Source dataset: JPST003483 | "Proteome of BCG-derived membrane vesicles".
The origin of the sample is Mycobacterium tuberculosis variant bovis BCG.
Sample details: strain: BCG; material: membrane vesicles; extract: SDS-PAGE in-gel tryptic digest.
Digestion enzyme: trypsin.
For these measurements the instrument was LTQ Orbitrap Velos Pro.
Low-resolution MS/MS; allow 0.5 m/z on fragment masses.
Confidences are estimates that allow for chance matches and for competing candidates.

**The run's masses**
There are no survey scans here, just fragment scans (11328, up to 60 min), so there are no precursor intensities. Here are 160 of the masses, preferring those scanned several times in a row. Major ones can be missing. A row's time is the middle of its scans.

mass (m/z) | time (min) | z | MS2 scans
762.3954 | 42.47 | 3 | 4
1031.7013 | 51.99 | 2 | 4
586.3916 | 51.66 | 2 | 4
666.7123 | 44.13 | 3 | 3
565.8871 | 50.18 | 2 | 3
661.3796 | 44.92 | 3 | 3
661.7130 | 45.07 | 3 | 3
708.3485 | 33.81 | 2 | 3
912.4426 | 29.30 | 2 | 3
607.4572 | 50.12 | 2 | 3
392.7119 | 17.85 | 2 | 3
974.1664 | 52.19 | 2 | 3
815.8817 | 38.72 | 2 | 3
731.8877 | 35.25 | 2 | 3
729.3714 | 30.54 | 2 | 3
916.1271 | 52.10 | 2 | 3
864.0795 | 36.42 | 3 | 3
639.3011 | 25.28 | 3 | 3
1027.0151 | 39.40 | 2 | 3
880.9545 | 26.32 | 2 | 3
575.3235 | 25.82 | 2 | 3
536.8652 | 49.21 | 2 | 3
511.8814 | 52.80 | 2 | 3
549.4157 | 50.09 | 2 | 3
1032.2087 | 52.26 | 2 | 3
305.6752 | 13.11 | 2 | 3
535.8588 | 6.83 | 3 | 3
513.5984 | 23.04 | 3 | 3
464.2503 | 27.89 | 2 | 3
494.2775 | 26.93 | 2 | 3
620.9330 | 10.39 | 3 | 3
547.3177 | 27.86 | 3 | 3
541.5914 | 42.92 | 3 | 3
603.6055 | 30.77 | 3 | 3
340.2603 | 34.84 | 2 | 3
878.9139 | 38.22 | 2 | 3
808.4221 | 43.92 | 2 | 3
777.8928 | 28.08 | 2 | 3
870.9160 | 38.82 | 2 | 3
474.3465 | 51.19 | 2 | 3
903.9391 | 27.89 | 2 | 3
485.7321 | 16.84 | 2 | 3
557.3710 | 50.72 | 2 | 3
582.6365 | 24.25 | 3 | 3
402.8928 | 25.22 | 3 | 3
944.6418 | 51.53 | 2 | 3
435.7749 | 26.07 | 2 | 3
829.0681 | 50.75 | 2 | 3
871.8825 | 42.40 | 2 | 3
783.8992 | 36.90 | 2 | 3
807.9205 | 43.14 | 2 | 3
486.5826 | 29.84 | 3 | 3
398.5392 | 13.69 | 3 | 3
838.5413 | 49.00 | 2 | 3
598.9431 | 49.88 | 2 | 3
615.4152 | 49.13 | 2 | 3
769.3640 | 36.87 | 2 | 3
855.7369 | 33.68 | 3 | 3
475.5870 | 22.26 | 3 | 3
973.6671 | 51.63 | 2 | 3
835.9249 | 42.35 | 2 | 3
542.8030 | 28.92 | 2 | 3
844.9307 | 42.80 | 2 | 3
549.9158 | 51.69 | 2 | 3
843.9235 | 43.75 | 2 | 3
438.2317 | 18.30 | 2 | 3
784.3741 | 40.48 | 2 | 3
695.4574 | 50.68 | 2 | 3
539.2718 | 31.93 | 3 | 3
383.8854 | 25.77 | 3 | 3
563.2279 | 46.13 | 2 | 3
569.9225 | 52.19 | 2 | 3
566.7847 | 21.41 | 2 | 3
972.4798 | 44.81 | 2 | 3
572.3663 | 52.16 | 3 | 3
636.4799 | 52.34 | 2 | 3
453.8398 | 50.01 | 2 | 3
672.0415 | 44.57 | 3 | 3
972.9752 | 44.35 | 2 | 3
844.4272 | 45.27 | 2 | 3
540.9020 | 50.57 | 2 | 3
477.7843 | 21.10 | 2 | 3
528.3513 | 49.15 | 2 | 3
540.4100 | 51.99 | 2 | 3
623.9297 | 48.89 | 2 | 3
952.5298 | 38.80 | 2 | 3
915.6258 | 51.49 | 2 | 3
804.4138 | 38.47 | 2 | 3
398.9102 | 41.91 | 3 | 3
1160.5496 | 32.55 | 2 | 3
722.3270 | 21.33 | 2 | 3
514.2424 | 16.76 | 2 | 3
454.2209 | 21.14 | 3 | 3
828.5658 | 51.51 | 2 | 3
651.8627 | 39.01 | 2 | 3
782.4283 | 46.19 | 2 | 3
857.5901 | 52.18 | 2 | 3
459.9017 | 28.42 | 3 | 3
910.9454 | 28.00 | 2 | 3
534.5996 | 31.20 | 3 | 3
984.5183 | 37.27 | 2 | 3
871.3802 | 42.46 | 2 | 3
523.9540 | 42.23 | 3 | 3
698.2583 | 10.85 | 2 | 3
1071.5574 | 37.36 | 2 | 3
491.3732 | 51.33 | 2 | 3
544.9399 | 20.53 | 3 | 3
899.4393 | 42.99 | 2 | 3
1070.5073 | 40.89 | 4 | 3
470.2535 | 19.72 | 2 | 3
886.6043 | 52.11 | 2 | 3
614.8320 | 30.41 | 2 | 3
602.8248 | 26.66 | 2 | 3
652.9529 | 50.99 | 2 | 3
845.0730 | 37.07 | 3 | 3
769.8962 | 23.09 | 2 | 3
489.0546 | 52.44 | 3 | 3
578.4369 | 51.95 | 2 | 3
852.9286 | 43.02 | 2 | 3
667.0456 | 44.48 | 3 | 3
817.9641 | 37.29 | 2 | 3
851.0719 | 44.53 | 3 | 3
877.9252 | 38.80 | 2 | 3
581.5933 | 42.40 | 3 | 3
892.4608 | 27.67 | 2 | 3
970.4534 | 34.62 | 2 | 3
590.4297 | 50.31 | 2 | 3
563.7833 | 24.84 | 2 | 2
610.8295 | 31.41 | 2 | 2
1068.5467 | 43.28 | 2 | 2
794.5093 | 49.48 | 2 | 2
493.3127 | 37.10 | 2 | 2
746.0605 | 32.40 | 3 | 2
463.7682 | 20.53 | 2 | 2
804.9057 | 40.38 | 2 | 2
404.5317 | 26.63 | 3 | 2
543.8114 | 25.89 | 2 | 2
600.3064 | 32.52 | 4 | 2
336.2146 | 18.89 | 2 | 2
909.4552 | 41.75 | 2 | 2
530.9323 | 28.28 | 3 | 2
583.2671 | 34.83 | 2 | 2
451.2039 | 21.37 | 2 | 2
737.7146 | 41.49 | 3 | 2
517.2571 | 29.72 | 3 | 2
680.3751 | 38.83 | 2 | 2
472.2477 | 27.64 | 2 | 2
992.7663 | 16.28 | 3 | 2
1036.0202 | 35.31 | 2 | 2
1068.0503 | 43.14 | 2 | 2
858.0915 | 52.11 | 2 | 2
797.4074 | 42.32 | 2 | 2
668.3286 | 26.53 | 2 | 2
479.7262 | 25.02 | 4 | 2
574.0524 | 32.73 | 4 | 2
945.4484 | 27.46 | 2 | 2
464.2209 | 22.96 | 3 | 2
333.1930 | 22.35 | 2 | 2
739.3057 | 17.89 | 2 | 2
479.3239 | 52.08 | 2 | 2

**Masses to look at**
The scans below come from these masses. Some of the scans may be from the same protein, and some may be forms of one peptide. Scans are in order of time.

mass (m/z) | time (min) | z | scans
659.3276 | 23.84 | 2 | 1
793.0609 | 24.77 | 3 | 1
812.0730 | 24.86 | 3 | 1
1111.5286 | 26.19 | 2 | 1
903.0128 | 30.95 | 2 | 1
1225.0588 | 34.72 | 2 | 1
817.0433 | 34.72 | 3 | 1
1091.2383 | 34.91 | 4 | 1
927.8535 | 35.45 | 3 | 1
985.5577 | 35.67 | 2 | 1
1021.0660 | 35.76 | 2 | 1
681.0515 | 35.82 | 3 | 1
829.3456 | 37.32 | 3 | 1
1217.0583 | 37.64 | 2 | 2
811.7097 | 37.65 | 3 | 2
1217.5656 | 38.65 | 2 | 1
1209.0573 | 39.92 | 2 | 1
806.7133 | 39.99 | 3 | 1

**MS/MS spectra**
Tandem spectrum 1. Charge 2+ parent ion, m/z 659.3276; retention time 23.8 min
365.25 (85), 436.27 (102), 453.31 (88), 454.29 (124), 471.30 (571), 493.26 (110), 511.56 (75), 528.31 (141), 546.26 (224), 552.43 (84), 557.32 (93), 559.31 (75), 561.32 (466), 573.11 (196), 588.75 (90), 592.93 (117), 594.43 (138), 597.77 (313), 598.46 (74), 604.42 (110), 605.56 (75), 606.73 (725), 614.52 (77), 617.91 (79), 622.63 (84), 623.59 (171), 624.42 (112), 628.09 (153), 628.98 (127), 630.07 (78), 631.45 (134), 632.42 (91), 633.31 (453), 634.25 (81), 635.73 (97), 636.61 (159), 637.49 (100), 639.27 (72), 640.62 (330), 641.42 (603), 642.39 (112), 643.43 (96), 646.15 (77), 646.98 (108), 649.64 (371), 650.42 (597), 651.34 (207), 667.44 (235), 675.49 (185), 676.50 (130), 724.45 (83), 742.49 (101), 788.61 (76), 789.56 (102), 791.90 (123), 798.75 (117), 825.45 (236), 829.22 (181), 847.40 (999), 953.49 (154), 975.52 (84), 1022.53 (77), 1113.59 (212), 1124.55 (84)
Putative peptide: IGATQPVGTGAC[Carbamidomethyl]VS
How sure: 99%
Other contenders: none in contention
Interpreted peaks: 847.40 is y9; 650.42 is p-H2O++; 471.30 is b5; 825.45 is b9; 667.44 is b7; 1113.59 is b12; 651.34 is y7; 953.49 is b11; 594.43 is y6; 454.29 is b5-NH3; 493.26 is y5; 436.27 is y4; 453.31 is b5-H2O; 365.25 is y3; 975.52 is y10; 724.45 is b8

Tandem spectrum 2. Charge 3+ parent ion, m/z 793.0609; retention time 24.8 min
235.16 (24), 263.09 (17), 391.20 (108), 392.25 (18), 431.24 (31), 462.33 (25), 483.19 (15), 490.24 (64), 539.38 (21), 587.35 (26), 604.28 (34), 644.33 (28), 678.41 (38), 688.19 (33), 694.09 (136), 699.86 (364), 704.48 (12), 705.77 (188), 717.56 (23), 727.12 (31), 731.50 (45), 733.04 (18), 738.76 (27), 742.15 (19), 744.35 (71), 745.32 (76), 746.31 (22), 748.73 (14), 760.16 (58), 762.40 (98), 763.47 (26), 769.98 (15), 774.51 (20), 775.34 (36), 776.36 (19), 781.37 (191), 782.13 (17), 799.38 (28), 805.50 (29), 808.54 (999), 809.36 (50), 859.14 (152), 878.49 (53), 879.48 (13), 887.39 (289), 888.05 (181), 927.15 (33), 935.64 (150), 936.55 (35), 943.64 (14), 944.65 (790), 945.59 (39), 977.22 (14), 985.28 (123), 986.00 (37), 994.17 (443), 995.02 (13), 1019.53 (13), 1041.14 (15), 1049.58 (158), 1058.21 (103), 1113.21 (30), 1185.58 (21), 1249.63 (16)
Putative peptide: YVQVNGTPGPDETTLTTGDAGKR
How sure: 99%
Other contenders: none in contention
Interpreted peaks: 808.54 is y16++; 944.65 is y19++; 994.17 is y20++; 699.86 is y21-H2O+++; 887.39 is y18++; 705.77 is y21+++; 859.14 is y17++; 935.64 is y19-H2O++; 391.20 is b3; 1058.21 is y21++; 762.40 is b7; 745.32 is b7-NH3; 744.35 is b7-H2O; 490.24 is b4; 760.16 is y15++; 731.50 is y14++; 604.28 is b5; 431.24 is y4; 805.50 is y8; 644.33 is b6-NH3; 799.38 is y16-H2O++; 587.35 is b5-NH3; 763.47 is b7 M+1; 235.16 is a2; 746.31 is b7-NH3 M+1; 539.38 is y16+++; 392.25 is b3 M+1; 1249.63 is y12

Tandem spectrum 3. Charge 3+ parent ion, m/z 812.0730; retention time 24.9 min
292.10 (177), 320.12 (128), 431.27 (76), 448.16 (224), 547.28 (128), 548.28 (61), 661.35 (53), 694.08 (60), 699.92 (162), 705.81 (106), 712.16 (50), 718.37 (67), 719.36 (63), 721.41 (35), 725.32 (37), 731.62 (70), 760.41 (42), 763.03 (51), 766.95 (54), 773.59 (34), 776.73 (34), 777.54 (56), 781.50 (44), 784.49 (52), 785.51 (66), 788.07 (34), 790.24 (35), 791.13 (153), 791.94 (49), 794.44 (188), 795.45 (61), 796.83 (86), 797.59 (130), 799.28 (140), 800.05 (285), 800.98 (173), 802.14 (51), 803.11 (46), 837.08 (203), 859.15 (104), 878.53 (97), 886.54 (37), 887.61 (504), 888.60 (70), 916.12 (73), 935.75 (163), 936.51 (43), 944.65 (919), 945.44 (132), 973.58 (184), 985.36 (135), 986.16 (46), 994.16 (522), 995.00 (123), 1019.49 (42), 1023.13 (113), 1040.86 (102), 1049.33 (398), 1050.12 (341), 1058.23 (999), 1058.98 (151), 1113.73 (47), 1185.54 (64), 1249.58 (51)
Putative peptide: [Carbamidomethyl]-YVQVNGTPGPDETTLTTGDAGKR
How sure: 40%
Other contenders: none in contention
Interpreted peaks: 1058.23 is y21++; 944.65 is y19++; 994.16 is y20++; 887.61 is y18++; 448.16 is b3; 973.58 is b9; 292.10 is a2; 547.28 is b4; 320.12 is b2; 705.81 is y21+++; 859.15 is y17++; 878.53 is y18-H2O++; 731.62 is y14++; 718.37 is b6; 1185.54 is b11; 548.28 is b4 M+1; 661.35 is b5; 1249.58 is y12; 1019.49 is y10

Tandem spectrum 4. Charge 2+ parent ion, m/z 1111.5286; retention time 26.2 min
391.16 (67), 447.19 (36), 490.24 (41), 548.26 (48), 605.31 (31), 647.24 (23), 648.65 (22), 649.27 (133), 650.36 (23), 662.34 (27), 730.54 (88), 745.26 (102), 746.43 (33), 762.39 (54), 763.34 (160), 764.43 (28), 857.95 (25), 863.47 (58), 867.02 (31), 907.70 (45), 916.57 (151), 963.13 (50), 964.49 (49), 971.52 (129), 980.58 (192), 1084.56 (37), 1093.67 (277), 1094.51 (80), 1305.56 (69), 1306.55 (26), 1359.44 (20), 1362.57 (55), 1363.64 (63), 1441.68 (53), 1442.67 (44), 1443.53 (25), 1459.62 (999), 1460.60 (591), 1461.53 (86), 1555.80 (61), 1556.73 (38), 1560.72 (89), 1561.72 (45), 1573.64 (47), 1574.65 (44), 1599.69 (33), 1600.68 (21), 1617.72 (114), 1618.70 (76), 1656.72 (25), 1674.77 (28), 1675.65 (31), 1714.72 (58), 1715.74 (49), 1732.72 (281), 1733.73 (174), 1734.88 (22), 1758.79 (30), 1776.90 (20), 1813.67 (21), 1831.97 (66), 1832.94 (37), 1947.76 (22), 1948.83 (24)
Relative to scan 2, this peptide measures about 155.12 Da lighter. The peaks in common include that scan's b3 and b4. Moved by the same mass, divided by the ion's charge: scan 2's y16++ to 730.54 (y15++ here), y19++ to 867.02 (y18++ here), y20++ to 916.57 (y19++ here), y21++ to 980.58 (y20++ here).
Putative peptide: YVQVN[Deamidated]GTPGPDETTLTTGDAGK
How sure: 99%
Other contenders: none in contention
Interpreted peaks: 1459.62 is y15; 1732.72 is y18; 1093.67 is y11; 980.58 is y20++; 1733.73 is y18 M+1; 763.34 is b7; 916.57 is y19++; 649.27 is y7; 971.52 is y20-H2O++; 1617.72 is y17; 745.26 is b7-H2O or y8-NH3; 1560.72 is y16; 730.54 is y15++; 1094.51 is y11 M+1; 1618.70 is y17 M+1; 1305.56 is y13; 391.16 is b3; 1831.97 is y19; 1555.80 is b15-H2O; 863.47 is y9; 1714.72 is y18-H2O; 1362.57 is y14; 762.39 is y8; 1441.68 is y15-H2O; 964.49 is y10; 548.26 is y6; 1573.64 is b15; 1561.72 is y16 M+1; 1574.65 is b15 M+1; 490.24 is b4; 447.19 is y5; 1599.69 is y17-H2O; 867.02 is y18++; 605.31 is b5; 1675.65 is b16 M+1; 1758.79 is b17-NH3; 764.43 is b7 M+1; 1674.77 is b16; 662.34 is b6; 1306.55 is y13 M+1; 1656.72 is b16-H2O; 1948.83 is b19 M+1; 650.36 is y7 M+1; 1947.76 is b19; 1359.44 is b13

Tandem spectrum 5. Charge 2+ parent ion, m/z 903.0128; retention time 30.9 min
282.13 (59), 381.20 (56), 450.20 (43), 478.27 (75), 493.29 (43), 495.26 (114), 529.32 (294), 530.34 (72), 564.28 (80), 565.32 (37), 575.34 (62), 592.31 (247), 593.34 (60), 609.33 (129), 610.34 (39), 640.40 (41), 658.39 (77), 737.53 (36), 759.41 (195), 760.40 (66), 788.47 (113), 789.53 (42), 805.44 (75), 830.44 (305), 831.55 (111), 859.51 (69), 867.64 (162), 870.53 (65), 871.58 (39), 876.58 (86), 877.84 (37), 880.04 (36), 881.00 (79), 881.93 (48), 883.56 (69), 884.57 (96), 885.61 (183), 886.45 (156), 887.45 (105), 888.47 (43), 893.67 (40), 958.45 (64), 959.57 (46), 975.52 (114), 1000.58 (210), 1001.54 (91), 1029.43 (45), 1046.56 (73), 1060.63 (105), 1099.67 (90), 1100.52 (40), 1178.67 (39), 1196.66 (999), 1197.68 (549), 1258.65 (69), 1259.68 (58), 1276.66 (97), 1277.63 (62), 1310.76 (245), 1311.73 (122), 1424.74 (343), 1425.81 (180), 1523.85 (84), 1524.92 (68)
Putative peptide: PALVNNPVVAATEPSVVK
How sure: 99%
Other contenders: none in contention
Interpreted peaks: 1196.66 is y12; 1197.68 is y12 M+1; 1424.74 is y14; 830.44 is y8; 529.32 is y5; 592.31 is b6-NH3; 1310.76 is y13; 1000.58 is y10; 759.41 is y7; 1425.81 is y14 M+1; 609.33 is b6; 1311.73 is y13 M+1; 495.26 is b5; 975.52 is b10; 788.47 is b8-NH3; 831.55 is y8 M+1; 1276.66 is b13; 1001.54 is y10 M+1; 1099.67 is y11; 1523.85 is y15; 658.39 is y6; 478.27 is b5-NH3; 805.44 is b8; 1046.56 is b11; 530.34 is y5 M+1; 883.56 is y9-H2O; 1258.65 is b13-H2O; 1524.92 is y15 M+1; 760.40 is y7 M+1; 958.45 is b10-NH3; 1277.63 is b13 M+1; 593.34 is b6-NH3 M+1; 282.13 is b3; 381.20 is b4; 959.57 is b10-NH3 M+1; 789.53 is b8-NH3 M+1; 640.40 is y6-H2O; 1100.52 is y11 M+1; 1178.67 is y12-H2O; 610.34 is b6 M+1

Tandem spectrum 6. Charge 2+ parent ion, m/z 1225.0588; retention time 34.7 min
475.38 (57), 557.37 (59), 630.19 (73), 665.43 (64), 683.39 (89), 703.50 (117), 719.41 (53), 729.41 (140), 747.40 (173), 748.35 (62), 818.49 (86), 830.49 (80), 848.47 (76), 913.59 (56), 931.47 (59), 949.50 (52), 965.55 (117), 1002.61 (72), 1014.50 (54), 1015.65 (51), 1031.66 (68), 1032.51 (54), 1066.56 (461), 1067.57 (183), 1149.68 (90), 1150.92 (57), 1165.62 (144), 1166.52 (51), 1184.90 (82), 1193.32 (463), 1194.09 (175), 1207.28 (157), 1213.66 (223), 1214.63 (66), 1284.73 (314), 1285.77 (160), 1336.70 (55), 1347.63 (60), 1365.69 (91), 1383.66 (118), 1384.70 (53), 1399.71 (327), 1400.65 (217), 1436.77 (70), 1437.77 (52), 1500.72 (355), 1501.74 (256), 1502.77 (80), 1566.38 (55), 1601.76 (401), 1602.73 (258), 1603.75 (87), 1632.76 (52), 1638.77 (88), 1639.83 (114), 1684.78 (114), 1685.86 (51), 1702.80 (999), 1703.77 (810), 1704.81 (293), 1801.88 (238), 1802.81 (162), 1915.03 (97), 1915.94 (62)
Putative peptide: GDGSAM[Oxidation]LVTTTDAFTM[Oxidation]DDLLSGAK
How sure: 99%
Other contenders: none in contention
Interpreted peaks: 1702.80 is y16; 1703.77 is y16 M+1; 1066.56 is y10; 1601.76 is y15; 1500.72 is y14; 1399.71 is y13; 1284.73 is y12; 1602.73 is y15 M+1; 1501.74 is y14 M+1; 1801.88 is y17; 1213.66 is y11; 1400.65 is y13 M+1; 1067.57 is y10 M+1; 747.40 is b8; 1802.81 is y17 M+1; 1285.77 is y12 M+1; 1165.62 is b12; 729.41 is b8-H2O; 1383.66 is b14; 703.50 is y7; 965.55 is y9; 1684.78 is y16-H2O; 1915.03 is y18; 1365.69 is b14-H2O; 818.49 is y8; 830.49 is b9-H2O; 848.47 is b9; 630.19 is b7-H2O; 1031.66 is y19++; 1214.63 is y11 M+1; 748.35 is b8 M+1; 1915.94 is y18 M+1; 931.47 is b10-H2O; 475.38 is y5; 1384.70 is b14 M+1; 719.41 is a8; 949.50 is b10; 1166.52 is b12 M+1

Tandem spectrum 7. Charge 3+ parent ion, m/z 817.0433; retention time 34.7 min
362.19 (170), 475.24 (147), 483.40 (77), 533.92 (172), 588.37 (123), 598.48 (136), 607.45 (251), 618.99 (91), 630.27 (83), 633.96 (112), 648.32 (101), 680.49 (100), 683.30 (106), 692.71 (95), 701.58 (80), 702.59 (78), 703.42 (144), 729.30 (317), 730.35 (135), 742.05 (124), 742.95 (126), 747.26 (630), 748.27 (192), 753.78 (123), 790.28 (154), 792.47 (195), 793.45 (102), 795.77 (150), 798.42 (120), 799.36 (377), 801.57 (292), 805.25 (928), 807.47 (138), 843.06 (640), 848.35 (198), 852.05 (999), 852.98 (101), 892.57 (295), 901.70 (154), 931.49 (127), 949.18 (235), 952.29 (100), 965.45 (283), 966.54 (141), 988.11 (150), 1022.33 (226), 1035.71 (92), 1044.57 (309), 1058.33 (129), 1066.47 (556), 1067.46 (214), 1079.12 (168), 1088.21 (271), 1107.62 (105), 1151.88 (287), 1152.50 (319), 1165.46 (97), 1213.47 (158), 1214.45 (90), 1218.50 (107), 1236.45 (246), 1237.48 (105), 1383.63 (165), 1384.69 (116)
Same neutral mass as scan 6, at another charge and at about the same time. The peaks in common include scan 6's b9, b12, b14, y5, y7, y9, y10 and y11.
Putative peptide: GDGSAM[Oxidation]LVTTTDAFTM[Oxidation]DDLLSGAK
How sure: 99%
Other contenders: none in contention
Interpreted peaks: 852.05 is y16++; 843.06 is y16-H2O++; 747.26 is b8; 1066.47 is y10; 1152.50 is b23++; 729.30 is b8-H2O; 1044.57 is b20++; 892.57 is y17-H2O++; 801.57 is y15++; 965.45 is y9; 1088.21 is b21++; 607.45 is y11++; 1236.45 is b13; 1067.46 is y10 M+1; 848.35 is b9; 748.27 is b8 M+1; 533.92 is y10++; 362.19 is y4; 1079.12 is b21-H2O++; 1383.63 is b14; 1213.47 is y11; 901.70 is y17++; 988.11 is b19++; 475.24 is y5; 703.42 is y7; 966.54 is y9 M+1; 807.47 is b16-H2O++; 730.35 is b8-H2O M+1; 931.49 is b18++; 742.95 is b15++; 588.37 is y6; 1384.69 is b14 M+1; 633.96 is y12-H2O++; 1218.50 is b13-H2O; 683.30 is b14-H2O++; 1107.62 is b22-H2O++; 1237.48 is b13 M+1; 648.32 is b7; 1165.46 is b12; 618.99 is b13++; 1214.45 is y11 M+1; 630.27 is b7-H2O; 483.40 is y9++

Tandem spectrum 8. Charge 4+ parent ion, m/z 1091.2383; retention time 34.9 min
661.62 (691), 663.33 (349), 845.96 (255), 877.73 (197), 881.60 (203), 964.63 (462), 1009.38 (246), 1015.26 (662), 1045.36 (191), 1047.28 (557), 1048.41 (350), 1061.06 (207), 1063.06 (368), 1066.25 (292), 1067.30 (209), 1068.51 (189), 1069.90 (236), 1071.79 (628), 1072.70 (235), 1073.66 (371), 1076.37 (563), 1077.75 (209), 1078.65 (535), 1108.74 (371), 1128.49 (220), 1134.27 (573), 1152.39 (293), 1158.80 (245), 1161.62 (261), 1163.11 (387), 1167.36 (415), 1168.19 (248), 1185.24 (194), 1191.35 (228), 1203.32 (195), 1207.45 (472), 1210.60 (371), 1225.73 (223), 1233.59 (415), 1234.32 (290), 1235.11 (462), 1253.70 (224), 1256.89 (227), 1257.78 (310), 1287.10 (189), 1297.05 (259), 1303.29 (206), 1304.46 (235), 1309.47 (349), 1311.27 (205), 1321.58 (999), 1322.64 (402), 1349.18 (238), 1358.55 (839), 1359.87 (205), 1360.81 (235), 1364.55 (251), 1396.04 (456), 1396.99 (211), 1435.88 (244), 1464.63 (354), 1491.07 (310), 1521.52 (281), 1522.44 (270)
Putative peptide: no confident match

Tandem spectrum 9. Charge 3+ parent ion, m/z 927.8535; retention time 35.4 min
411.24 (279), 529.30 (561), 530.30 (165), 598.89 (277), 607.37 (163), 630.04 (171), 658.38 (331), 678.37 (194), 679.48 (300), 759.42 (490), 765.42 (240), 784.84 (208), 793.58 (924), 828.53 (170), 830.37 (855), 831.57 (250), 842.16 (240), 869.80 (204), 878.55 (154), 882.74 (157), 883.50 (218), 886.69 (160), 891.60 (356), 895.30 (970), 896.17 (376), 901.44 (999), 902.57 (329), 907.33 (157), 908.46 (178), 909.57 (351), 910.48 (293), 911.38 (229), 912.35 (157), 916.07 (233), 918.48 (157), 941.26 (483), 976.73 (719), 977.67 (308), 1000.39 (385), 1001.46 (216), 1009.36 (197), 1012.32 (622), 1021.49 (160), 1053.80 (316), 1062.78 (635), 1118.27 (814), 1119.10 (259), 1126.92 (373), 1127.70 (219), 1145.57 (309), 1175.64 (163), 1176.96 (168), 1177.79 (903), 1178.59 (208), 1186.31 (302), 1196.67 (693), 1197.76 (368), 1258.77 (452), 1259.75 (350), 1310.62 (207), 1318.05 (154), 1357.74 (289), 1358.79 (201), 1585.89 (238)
Relative to scan 5, the neutral mass is about 976.53 Da heavier. The peaks in common include scan 5's y5, y6, y7, y8, y10, y12 and y13. Shifted by that mass: scan 5's b3 to 1258.77 (b13 here), b4 to 1357.74 (b14 here), b6 to 1585.89 (b16 here).
Putative peptide: TPVIPVASPDPALVNNPVVAATEPSVVK
How sure: 99%
Other contenders: none in contention
Interpreted peaks: 901.44 is y9; 793.58 is b16++; 830.37 is y8; 1118.27 is b23-H2O++; 976.73 is b20++; 1196.67 is y12; 1062.78 is b22++; 1012.32 is b21++; 529.30 is y5; 759.42 is y7; 941.26 is b19++; 1258.77 is b13; 1000.39 is y10; 1126.92 is b23++; 1197.76 is y12 M+1; 891.60 is b18++; 1259.75 is b13 M+1; 658.38 is y6; 902.57 is y9 M+1; 1053.80 is b22-H2O++; 1145.57 is b12; 1186.31 is y24++; 679.48 is b14++; 1357.74 is b14; 411.24 is b4; 598.89 is y12++; 765.42 is b8; 842.16 is b17++; 1585.89 is b16; 883.50 is y9-H2O; 1001.46 is y10 M+1; 1310.62 is y13; 1358.79 is b14 M+1; 1009.36 is y20++; 678.37 is b7; 630.04 is b13++; 530.30 is y5 M+1; 1175.64 is b24++; 607.37 is b6; 882.74 is b18-H2O++; 1318.05 is b27++

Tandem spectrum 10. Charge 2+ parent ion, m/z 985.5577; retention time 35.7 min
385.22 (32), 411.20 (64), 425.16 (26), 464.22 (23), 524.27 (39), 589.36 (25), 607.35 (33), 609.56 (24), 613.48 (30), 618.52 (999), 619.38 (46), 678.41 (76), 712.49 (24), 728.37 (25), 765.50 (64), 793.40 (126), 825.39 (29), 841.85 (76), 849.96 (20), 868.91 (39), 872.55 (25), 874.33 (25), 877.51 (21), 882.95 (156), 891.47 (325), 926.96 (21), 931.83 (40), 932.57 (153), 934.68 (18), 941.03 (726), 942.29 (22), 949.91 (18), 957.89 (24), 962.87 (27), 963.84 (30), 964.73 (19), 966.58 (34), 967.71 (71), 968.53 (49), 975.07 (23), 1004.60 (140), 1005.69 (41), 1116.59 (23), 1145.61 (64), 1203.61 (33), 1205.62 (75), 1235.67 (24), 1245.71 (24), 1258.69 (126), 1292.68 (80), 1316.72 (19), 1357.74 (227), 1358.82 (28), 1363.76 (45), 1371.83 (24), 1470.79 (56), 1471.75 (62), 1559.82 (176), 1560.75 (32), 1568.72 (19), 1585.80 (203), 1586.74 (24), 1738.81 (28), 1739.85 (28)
Against scan 9, the neutral mass is about 811.44 Da lighter. Shared peaks include scan 9's b4, b6, b7, b8, b12, b13, b14 and b16. Shifted by that mass: that scan's y12 to 385.22 (y4 here).
Putative peptide: TPVIPVASPDPALVNNPVVA
How sure: 90%
Other contenders: none in contention
Interpreted peaks: 1357.74 is b14; 1585.80 is b16; 1559.82 is y16; 1258.69 is b13; 1292.68 is y13; 678.41 is b7; 1205.62 is y12; 1145.61 is b12; 765.50 is b8; 411.20 is b4; 1471.75 is b15; 1363.76 is y14; 607.35 is b6; 1560.75 is y16 M+1; 385.22 is y4; 825.39 is y8; 1358.82 is b14 M+1; 589.36 is b6-H2O; 1586.74 is b16 M+1; 712.49 is y7; 1568.72 is b16-NH3

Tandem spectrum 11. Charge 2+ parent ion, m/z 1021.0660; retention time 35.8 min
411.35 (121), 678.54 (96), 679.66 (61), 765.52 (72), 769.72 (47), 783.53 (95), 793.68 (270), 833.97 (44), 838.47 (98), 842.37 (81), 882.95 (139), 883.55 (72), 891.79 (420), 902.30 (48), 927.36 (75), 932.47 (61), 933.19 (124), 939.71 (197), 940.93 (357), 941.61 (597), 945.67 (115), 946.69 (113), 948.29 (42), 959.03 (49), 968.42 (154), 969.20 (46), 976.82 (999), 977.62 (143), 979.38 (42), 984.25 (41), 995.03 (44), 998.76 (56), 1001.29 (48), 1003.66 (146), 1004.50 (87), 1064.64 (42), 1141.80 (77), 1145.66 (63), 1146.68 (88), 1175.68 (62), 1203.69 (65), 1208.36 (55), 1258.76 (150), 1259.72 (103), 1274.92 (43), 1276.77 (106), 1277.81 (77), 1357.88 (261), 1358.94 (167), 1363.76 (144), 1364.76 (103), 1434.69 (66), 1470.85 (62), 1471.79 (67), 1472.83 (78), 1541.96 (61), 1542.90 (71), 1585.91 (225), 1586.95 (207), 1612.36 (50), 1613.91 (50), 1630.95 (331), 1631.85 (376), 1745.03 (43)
Compared with scan 10, this peptide measures about 71.02 Da heavier. The peaks in common include that scan's b4, b7, b12, b13, b14, b15 and b16. Shifted by that mass: that scan's y7 to 783.53 (y8 here), y12 to 1276.77 (y13 here), y13 to 1363.76 (y14 here), y14 to 1434.69 (y15 here), y16 to 1630.95 (y17 here).
Putative peptide: TPVIPVASPDPALVNNPVVAA
How sure: 99%
Other contenders: none in contention
Interpreted peaks: 1631.85 is y17 M+1; 1630.95 is y17; 1357.88 is b14; 1585.91 is b16; 1586.95 is b16 M+1; 1358.94 is b14 M+1; 1258.76 is b13; 1363.76 is y14; 977.62 is b10; 411.35 is b4; 1276.77 is y13; 1364.76 is y14 M+1; 678.54 is b7; 783.53 is y8; 1277.81 is y13 M+1; 1471.79 is b15; 1434.69 is y15; 1145.66 is b12; 1613.91 is y17-NH3; 1064.64 is y11

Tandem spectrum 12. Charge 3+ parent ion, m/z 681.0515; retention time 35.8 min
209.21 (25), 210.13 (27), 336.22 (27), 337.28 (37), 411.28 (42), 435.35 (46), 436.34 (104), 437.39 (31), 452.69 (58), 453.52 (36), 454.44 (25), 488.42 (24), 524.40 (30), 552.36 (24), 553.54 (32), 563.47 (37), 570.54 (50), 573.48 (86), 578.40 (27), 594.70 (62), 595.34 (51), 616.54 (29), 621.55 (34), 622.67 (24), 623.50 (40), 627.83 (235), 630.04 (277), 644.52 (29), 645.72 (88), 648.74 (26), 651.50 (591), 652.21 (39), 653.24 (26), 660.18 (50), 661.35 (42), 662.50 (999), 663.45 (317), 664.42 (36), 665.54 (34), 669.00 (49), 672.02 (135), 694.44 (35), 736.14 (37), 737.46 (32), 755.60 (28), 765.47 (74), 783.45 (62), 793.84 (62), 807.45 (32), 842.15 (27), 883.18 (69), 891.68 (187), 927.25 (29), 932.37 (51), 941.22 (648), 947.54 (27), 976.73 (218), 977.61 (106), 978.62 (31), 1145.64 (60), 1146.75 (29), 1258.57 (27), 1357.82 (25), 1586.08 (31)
The same neutral mass as scan 11, in a different charge state and at about the same time. Shared peaks include scan 11's b4, b12, b14 and y8.
Putative peptide: TPVIPVASPDPALVNNPVVAA
How sure: 90%
Other contenders: none in contention
Interpreted peaks: 941.22 is b19++; 630.04 is b13++; 976.73 is b20++; 891.68 is b18++; 573.48 is b12++; 783.45 is y8; 1145.64 is b12; 411.28 is b4; 737.46 is a8; 1146.75 is b12 M+1; 842.15 is b17++; 1357.82 is b14; 552.36 is y6-H2O

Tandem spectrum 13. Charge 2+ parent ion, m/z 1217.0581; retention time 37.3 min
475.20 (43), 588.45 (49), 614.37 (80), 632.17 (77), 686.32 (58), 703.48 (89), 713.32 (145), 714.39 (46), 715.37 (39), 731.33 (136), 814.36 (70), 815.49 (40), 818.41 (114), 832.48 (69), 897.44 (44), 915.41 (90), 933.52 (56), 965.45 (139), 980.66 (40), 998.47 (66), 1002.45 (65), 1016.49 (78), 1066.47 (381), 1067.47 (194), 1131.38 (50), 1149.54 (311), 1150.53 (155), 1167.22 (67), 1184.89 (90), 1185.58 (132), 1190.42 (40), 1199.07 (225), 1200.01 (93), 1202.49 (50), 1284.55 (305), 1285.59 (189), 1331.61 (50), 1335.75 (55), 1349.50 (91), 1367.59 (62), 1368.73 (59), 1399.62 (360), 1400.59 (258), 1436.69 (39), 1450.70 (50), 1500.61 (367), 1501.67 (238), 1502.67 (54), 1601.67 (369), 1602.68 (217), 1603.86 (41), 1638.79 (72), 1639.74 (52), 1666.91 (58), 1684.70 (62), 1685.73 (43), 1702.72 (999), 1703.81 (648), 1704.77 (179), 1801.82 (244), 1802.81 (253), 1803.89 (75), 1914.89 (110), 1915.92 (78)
Relative to scan 6, the neutral mass is about 16.00 Da lighter. Shared peaks include that scan's y10, y12, y13, y14, y15, y16, y17 and y18. Shifted by that mass: scan 6's b8 to 731.33, b9 to 832.48, b10 to 933.52, b12 to 1149.54, b14 to 1367.59.
Putative peptide: GDGSAMLVTTTDAFTM[Oxidation]DDLLSGAK
How sure: 99%
Other contenders: none in contention
Interpreted peaks: 1702.72 is y16; 1703.81 is y16 M+1; 1066.47 is y10; 1601.67 is y15; 1500.61 is y14; 1399.62 is y13; 1149.54 is b12; 1284.55 is y12; 1400.59 is y13 M+1; 1802.81 is y17 M+1; 1801.82 is y17; 1501.67 is y14 M+1; 1602.68 is y15 M+1; 1067.47 is y10 M+1; 1285.59 is y12 M+1; 1150.53 is b12 M+1; 713.32 is b8-H2O; 965.45 is y9; 731.33 is b8; 818.41 is y8; 1914.89 is y18; 1349.50 is b14-H2O; 915.41 is b10-H2O; 703.48 is y7; 614.37 is b7-H2O; 1016.49 is b11-H2O; 1915.92 is y18 M+1; 632.17 is b7; 814.36 is b9-H2O; 832.48 is b9; 1684.70 is y16-H2O; 1367.59 is b14; 1368.73 is b14 M+1; 686.32 is y7-NH3; 933.52 is b10; 1450.70 is b15-H2O; 1202.49 is b13-H2O; 1131.38 is b12-H2O; 588.45 is y6; 714.39 is b8-H2O M+1; 475.20 is y5; 815.49 is b9-H2O M+1

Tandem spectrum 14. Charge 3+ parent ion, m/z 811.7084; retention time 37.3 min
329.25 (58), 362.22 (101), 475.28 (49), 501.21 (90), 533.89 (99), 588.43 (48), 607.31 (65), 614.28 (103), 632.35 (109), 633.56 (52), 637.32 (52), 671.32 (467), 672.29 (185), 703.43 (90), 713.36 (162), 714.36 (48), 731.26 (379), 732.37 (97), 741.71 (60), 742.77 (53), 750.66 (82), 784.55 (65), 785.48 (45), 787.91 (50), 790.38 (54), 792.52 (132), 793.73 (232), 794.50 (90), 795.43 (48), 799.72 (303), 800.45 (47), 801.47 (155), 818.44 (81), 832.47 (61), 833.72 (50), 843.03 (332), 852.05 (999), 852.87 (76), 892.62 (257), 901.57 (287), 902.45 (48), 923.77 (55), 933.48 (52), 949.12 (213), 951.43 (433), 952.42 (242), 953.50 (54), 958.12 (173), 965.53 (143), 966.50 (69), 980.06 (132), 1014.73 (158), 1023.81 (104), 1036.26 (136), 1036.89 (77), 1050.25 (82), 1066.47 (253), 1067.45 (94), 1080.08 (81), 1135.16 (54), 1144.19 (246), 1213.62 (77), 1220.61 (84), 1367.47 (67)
The same neutral mass as scan 13, at another charge and at about the same time. The peaks in common include that scan's b10, b14, y5, y6, y7, y8, y9 and y10.
Putative peptide: GDGSAMLVTTTDAFTM[Oxidation]DDLLSGAK
How sure: 99%
Other contenders: none in contention
Interpreted peaks: 852.05 is y16++; 731.26 is b8; 843.03 is y16-H2O++; 799.72 is b16-H2O++; 901.57 is y17++; 892.62 is y17-H2O++; 1066.47 is y10; 1144.19 is b23++; 949.12 is y18-H2O++; 958.12 is y18++; 713.36 is b8-H2O; 1014.73 is y19-H2O++; 801.47 is y15++ or y8-NH3; 965.53 is y9; 792.52 is y15-H2O++; 980.06 is b19++; 632.35 is b7; 1023.81 is y19++; 614.28 is b7-H2O; 362.22 is y4; 533.89 is y10++; 732.37 is b8 M+1; 1067.45 is y10 M+1; 501.21 is b6-H2O; 703.43 is y7; 1220.61 is b13; 750.66 is y14++; 1050.25 is y20-H2O++; 1080.08 is b21++; 818.44 is y8; 1213.62 is y11; 966.50 is y9 M+1; 1367.47 is b14; 607.31 is y11++; 832.47 is b9; 1135.16 is b23-H2O++; 933.48 is b10; 475.28 is y5; 588.43 is y6; 714.36 is b8-H2O M+1; 800.45 is y8-H2O

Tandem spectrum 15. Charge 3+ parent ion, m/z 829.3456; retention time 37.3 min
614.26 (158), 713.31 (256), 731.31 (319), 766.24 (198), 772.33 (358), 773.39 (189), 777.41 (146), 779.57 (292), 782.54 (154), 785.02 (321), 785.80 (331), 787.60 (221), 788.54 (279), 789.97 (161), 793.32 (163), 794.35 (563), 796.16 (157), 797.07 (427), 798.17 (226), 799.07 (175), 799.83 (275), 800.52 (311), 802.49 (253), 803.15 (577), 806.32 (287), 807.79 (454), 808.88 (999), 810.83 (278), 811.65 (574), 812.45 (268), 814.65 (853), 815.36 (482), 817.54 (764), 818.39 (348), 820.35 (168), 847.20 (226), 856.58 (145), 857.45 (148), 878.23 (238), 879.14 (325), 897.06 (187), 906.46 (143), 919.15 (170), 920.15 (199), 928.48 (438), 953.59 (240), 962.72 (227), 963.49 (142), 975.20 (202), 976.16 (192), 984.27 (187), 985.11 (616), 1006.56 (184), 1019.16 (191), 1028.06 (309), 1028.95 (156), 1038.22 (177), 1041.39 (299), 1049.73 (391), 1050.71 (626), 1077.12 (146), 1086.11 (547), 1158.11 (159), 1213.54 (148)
Putative peptide: GDGSAMLVTTTDAFTM[Oxidation]DDLLSGAK plus an iron(III) ion in place of three protons (+52.911 Da), site not determined
How sure: 40%
Other contenders: none in contention
Interpreted peaks: 731.31 is b8; 713.31 is b8-H2O; 1006.56 is b19++ or a11; 614.26 is b7-H2O; 1213.54 is y11; 777.41 is y14++

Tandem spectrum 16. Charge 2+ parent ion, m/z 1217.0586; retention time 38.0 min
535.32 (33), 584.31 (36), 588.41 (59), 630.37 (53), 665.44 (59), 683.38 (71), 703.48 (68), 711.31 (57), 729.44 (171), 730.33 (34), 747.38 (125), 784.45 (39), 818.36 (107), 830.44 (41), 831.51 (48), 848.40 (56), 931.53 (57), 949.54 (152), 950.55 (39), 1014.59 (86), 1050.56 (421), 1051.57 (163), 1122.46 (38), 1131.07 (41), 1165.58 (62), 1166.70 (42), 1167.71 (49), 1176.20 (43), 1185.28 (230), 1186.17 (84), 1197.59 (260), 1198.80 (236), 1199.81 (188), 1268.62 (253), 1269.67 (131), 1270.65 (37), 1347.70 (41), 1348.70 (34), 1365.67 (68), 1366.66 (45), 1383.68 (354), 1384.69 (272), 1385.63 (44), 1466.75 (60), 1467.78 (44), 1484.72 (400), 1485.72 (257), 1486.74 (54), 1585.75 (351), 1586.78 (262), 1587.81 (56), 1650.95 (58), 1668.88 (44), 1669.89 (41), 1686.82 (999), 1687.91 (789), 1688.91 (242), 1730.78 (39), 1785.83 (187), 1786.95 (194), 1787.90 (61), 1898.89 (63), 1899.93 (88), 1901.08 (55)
The same neutral mass as scan 14, in a different charge state. A modification may sit on another residue here, which would move the fragments between the two sites. Recurring here: scan 14's y6, y7 and y8.
Putative peptide: GDGSAM[Oxidation]LVTTTDAFTMDDLLSGAK
How sure: 99%
Other contenders: none in contention
Interpreted peaks: 1686.82 is y16; 1687.91 is y16 M+1; 1050.56 is y10 or b11; 1484.72 is y14; 1383.68 is y13; 1585.75 is y15; 1384.69 is y13 M+1; 1586.78 is y15 M+1; 1197.59 is y11; 1485.72 is y14 M+1; 1268.62 is y12; 1786.95 is y17 M+1; 1785.83 is y17; 729.44 is b8-H2O; 949.54 is y9 or b10; 1269.67 is y12 M+1; 747.38 is b8; 818.36 is y8; 1899.93 is y18 M+1; 1014.59 is y19-H2O++; 703.48 is y7; 1898.89 is y18; 1165.58 is b12; 588.41 is y6; 848.40 is b9; 630.37 is b7-H2O; 1668.88 is y16-H2O; 1166.70 is b12 M+1; 1131.07 is y22++; 830.44 is b9-H2O; 784.45 is y15-H2O++; 1730.78 is b17; 535.32 is b6

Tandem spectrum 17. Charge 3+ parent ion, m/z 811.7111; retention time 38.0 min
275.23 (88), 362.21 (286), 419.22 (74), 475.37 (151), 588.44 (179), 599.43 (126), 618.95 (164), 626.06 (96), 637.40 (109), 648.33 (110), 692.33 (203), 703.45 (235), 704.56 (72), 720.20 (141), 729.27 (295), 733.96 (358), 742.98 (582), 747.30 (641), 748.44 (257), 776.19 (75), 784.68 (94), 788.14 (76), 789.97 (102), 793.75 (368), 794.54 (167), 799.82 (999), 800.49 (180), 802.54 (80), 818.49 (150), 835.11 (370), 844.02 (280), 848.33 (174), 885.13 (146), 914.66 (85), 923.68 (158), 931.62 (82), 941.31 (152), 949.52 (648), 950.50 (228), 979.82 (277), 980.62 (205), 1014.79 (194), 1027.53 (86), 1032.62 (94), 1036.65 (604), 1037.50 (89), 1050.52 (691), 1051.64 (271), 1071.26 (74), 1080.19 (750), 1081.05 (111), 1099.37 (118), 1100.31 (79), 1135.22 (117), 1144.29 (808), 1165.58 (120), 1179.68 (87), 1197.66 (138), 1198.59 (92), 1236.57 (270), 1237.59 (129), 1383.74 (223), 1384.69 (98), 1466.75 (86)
The same precursor as scan 14. A modification may sit on another residue here, which would move the fragments between the two sites. The peaks in common include scan 14's b19++, b21++, b23++, y4, y5, y6, y7 and y8.
Putative peptide: GDGSAM[Oxidation]LVTTTDAFTMDDLLSGAK
How sure: 99%
Other contenders: none in contention
Interpreted peaks: 1144.29 is b23++; 1080.19 is b21++; 1050.52 is y10 or b11; 949.52 is y9 or b10; 747.30 is b8; 1036.65 is b20++; 742.98 is b15++ or y14++; 835.11 is y16-H2O++; 793.75 is y15++; 733.96 is b15-H2O++ or y14-H2O++; 729.27 is b8-H2O; 362.21 is y4; 844.02 is y16++; 979.82 is b19++; 1236.57 is b13; 748.44 is b8 M+1; 703.45 is y7; 1383.74 is y13 or b14; 692.33 is y13++ or b14++; 800.49 is y8-H2O; 588.44 is y6; 848.33 is b9; 618.95 is b13++; 923.68 is b18++; 475.37 is y5; 818.49 is y8; 1197.66 is y11; 1237.59 is b13 M+1; 599.43 is y11++; 1165.58 is b12; 1135.22 is b23-H2O++; 648.33 is b7; 1032.62 is y10-H2O or b11-H2O; 1198.59 is y11 M+1; 275.23 is y3; 1179.68 is y23-H2O++ or y11-H2O; 1027.53 is b20-H2O++; 1466.75 is y14-H2O or b15-H2O; 914.66 is b18-H2O++; 1071.26 is b21-H2O++; 704.56 is y7 M+1

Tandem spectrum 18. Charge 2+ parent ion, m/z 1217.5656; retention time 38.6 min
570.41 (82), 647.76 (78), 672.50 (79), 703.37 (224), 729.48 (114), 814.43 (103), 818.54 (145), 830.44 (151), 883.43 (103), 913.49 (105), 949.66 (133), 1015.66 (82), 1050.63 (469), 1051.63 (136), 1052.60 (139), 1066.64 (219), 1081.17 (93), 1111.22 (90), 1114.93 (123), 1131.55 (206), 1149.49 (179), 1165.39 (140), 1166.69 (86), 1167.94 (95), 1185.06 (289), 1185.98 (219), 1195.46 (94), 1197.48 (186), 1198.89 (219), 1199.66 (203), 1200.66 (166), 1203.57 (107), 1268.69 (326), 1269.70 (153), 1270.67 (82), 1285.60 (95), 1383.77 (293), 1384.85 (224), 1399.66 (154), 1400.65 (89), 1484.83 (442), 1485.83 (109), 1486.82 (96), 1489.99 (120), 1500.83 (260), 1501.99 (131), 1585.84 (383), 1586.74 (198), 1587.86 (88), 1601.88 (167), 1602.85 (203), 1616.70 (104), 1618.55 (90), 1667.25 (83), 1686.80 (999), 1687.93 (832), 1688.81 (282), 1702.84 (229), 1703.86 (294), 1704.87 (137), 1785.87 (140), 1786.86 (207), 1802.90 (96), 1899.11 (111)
Putative peptide: GDGSAM[Oxidation]LVTTTDAFTMDDLLSGAK with an M+1 precursor
How sure: 99%
Other contenders: none in contention
Interpreted peaks: 1686.80 is y16; 1687.93 is y16 M+1; 1050.63 is y10 or b11; 1484.83 is y14; 1585.84 is y15; 1268.69 is y12; 1383.77 is y13; 1702.84 is a17; 703.37 is y7; 1384.85 is y13 M+1; 1586.74 is y15 M+1; 1269.70 is y12 M+1; 830.44 is b9-H2O; 818.54 is y8; 1785.87 is y17; 949.66 is y9 or b10; 729.48 is b8-H2O; 1899.11 is y18; 1485.83 is y14 M+1

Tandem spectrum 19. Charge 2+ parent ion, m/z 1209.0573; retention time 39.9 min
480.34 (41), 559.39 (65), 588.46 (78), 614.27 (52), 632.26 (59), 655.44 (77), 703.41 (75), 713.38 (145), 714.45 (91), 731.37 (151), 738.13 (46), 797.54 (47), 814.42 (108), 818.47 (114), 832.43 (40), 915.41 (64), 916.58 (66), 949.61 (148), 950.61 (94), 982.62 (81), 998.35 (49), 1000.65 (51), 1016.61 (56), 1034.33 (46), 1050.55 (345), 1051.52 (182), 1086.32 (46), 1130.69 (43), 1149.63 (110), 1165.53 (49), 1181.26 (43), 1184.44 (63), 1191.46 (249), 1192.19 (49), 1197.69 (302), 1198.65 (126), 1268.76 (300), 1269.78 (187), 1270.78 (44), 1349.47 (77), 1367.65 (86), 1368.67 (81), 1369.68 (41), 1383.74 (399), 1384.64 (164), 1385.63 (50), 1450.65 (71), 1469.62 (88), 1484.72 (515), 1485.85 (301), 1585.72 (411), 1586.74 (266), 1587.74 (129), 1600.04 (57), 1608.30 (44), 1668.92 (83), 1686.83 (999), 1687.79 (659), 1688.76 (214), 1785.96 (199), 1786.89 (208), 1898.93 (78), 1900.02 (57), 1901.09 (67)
Relative to scan 13, the neutral mass is about 16.00 Da lighter. Shared peaks include scan 13's b7, b8, b9, b12, b14, y6 and y8. Moved by the same mass: scan 13's y9 to 949.61, y10 to 1050.55, y12 to 1268.76, y13 to 1383.74, y14 to 1484.72.
Putative peptide: GDGSAMLVTTTDAFTMDDLLSGAK
How sure: 99%
Other contenders: none in contention
Interpreted peaks: 1686.83 is y16; 1687.79 is y16 M+1; 1484.72 is y14; 1585.72 is y15; 1383.74 is y13; 1050.55 is y10; 1197.69 is y11; 1485.85 is y14 M+1; 1268.76 is y12; 1586.74 is y15 M+1; 1786.89 is y17 M+1; 1785.96 is y17; 1269.78 is y12 M+1; 1051.52 is y10 M+1; 1384.64 is y13 M+1; 731.37 is b8; 949.61 is y9; 713.38 is b8-H2O; 1198.65 is y11 M+1; 818.47 is y8; 1149.63 is b12; 814.42 is b9-H2O; 950.61 is y9 M+1; 1367.65 is b14; 1668.92 is y16-H2O; 1368.67 is b14 M+1; 588.46 is y6; 1898.93 is y18; 1450.65 is b15-H2O; 915.41 is b10-H2O; 632.26 is b7; 1900.02 is y18 M+1; 1016.61 is b11-H2O; 614.27 is b7-H2O; 832.43 is b9

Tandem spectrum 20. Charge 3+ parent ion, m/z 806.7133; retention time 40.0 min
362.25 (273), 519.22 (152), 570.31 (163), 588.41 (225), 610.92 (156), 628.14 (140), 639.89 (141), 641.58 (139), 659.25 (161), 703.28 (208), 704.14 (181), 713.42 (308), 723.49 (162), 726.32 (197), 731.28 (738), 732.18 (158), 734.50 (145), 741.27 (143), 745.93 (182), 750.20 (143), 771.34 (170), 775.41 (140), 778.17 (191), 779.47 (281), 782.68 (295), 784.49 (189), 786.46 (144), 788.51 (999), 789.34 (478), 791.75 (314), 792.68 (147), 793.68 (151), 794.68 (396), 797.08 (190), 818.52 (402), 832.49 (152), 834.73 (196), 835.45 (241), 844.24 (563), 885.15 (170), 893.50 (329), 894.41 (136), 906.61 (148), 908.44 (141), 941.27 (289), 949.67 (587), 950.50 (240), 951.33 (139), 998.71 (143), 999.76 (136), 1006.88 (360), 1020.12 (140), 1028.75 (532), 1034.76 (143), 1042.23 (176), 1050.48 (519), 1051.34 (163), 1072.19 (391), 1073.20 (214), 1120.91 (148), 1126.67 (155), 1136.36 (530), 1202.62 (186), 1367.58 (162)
Putative peptide: GDGSAMLVTTTDAFTMDDLLSGAK with an M+1 precursor
How sure: 99%
Other contenders: none in contention
Interpreted peaks: 731.28 is b8; 949.67 is y9; 844.24 is y16++; 1028.75 is b20++; 1136.36 is b23++; 1050.48 is y10; 818.52 is y8; 1072.19 is b21++; 893.50 is y17++; 713.42 is b8-H2O; 362.25 is y4; 950.50 is y9 M+1; 588.41 is y6; 703.28 is y7; 1202.62 is b13-H2O; 570.31 is y6-H2O; 1367.58 is b14; 732.18 is b8 M+1; 610.92 is b13++; 519.22 is b6; 832.49 is b9; 793.68 is y15++; 906.61 is b18-H2O++

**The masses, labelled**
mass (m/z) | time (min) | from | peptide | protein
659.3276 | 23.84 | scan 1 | IGATQPVGTGAC[Carbamidomethyl]VS | Rv3671c
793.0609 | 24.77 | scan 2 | YVQVNGTPGPDETTLTTGDAGKR | sodC
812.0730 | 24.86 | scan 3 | [Carbamidomethyl]-YVQVNGTPGPDETTLTTGDAGKR (only a guess) | sodC, if the peptide is right
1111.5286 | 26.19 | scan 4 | YVQVN[Deamidated]GTPGPDETTLTTGDAGK | sodC
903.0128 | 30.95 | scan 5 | PALVNNPVVAATEPSVVK | Rv3671c
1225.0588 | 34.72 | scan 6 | GDGSAM[Oxidation]LVTTTDAFTM[Oxidation]DDLLSGAK | sodC
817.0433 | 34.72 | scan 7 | GDGSAM[Oxidation]LVTTTDAFTM[Oxidation]DDLLSGAK | sodC
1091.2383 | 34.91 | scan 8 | unknown | -
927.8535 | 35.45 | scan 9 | TPVIPVASPDPALVNNPVVAATEPSVVK | Rv3671c
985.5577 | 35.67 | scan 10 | TPVIPVASPDPALVNNPVVA | Rv3671c
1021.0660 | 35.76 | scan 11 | TPVIPVASPDPALVNNPVVAA | Rv3671c
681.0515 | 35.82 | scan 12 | TPVIPVASPDPALVNNPVVAA | Rv3671c
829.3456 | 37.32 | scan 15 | GDGSAMLVTTTDAFTM[Oxidation]DDLLSGAK and an iron(III) ion in place of three protons (+52.911 Da), position not fixed by the fragments (only a guess) | sodC, if the peptide is right
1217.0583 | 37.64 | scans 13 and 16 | GDGSAM[Oxidation]LVTTTDAFTMDDLLSGAK | sodC
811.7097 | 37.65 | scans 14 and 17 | GDGSAM[Oxidation]LVTTTDAFTMDDLLSGAK | sodC
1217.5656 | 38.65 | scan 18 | GDGSAM[Oxidation]LVTTTDAFTMDDLLSGAK with an M+1 precursor | sodC
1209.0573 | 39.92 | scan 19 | GDGSAMLVTTTDAFTMDDLLSGAK | sodC
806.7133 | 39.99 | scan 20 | GDGSAMLVTTTDAFTMDDLLSGAK with an M+1 precursor | sodC

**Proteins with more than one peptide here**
- Scans 1, 5, 9, 10, 11 and 12: 5 peptides of Serine protease Rv3671c (Rv3671c, P9WHR9). These scans cover residues 179-206 and 384-397 of its 397 residues.
- Scans 2, 4, 6, 7, 13, 14, 16, 17, 18, 19 and 20: 3 peptides of Superoxide dismutase [Cu-Zn] (sodC, P9WGE9). These scans cover residues 166-189 and 209-231 of its 240 residues. Scans 3 and 15 may belong here too.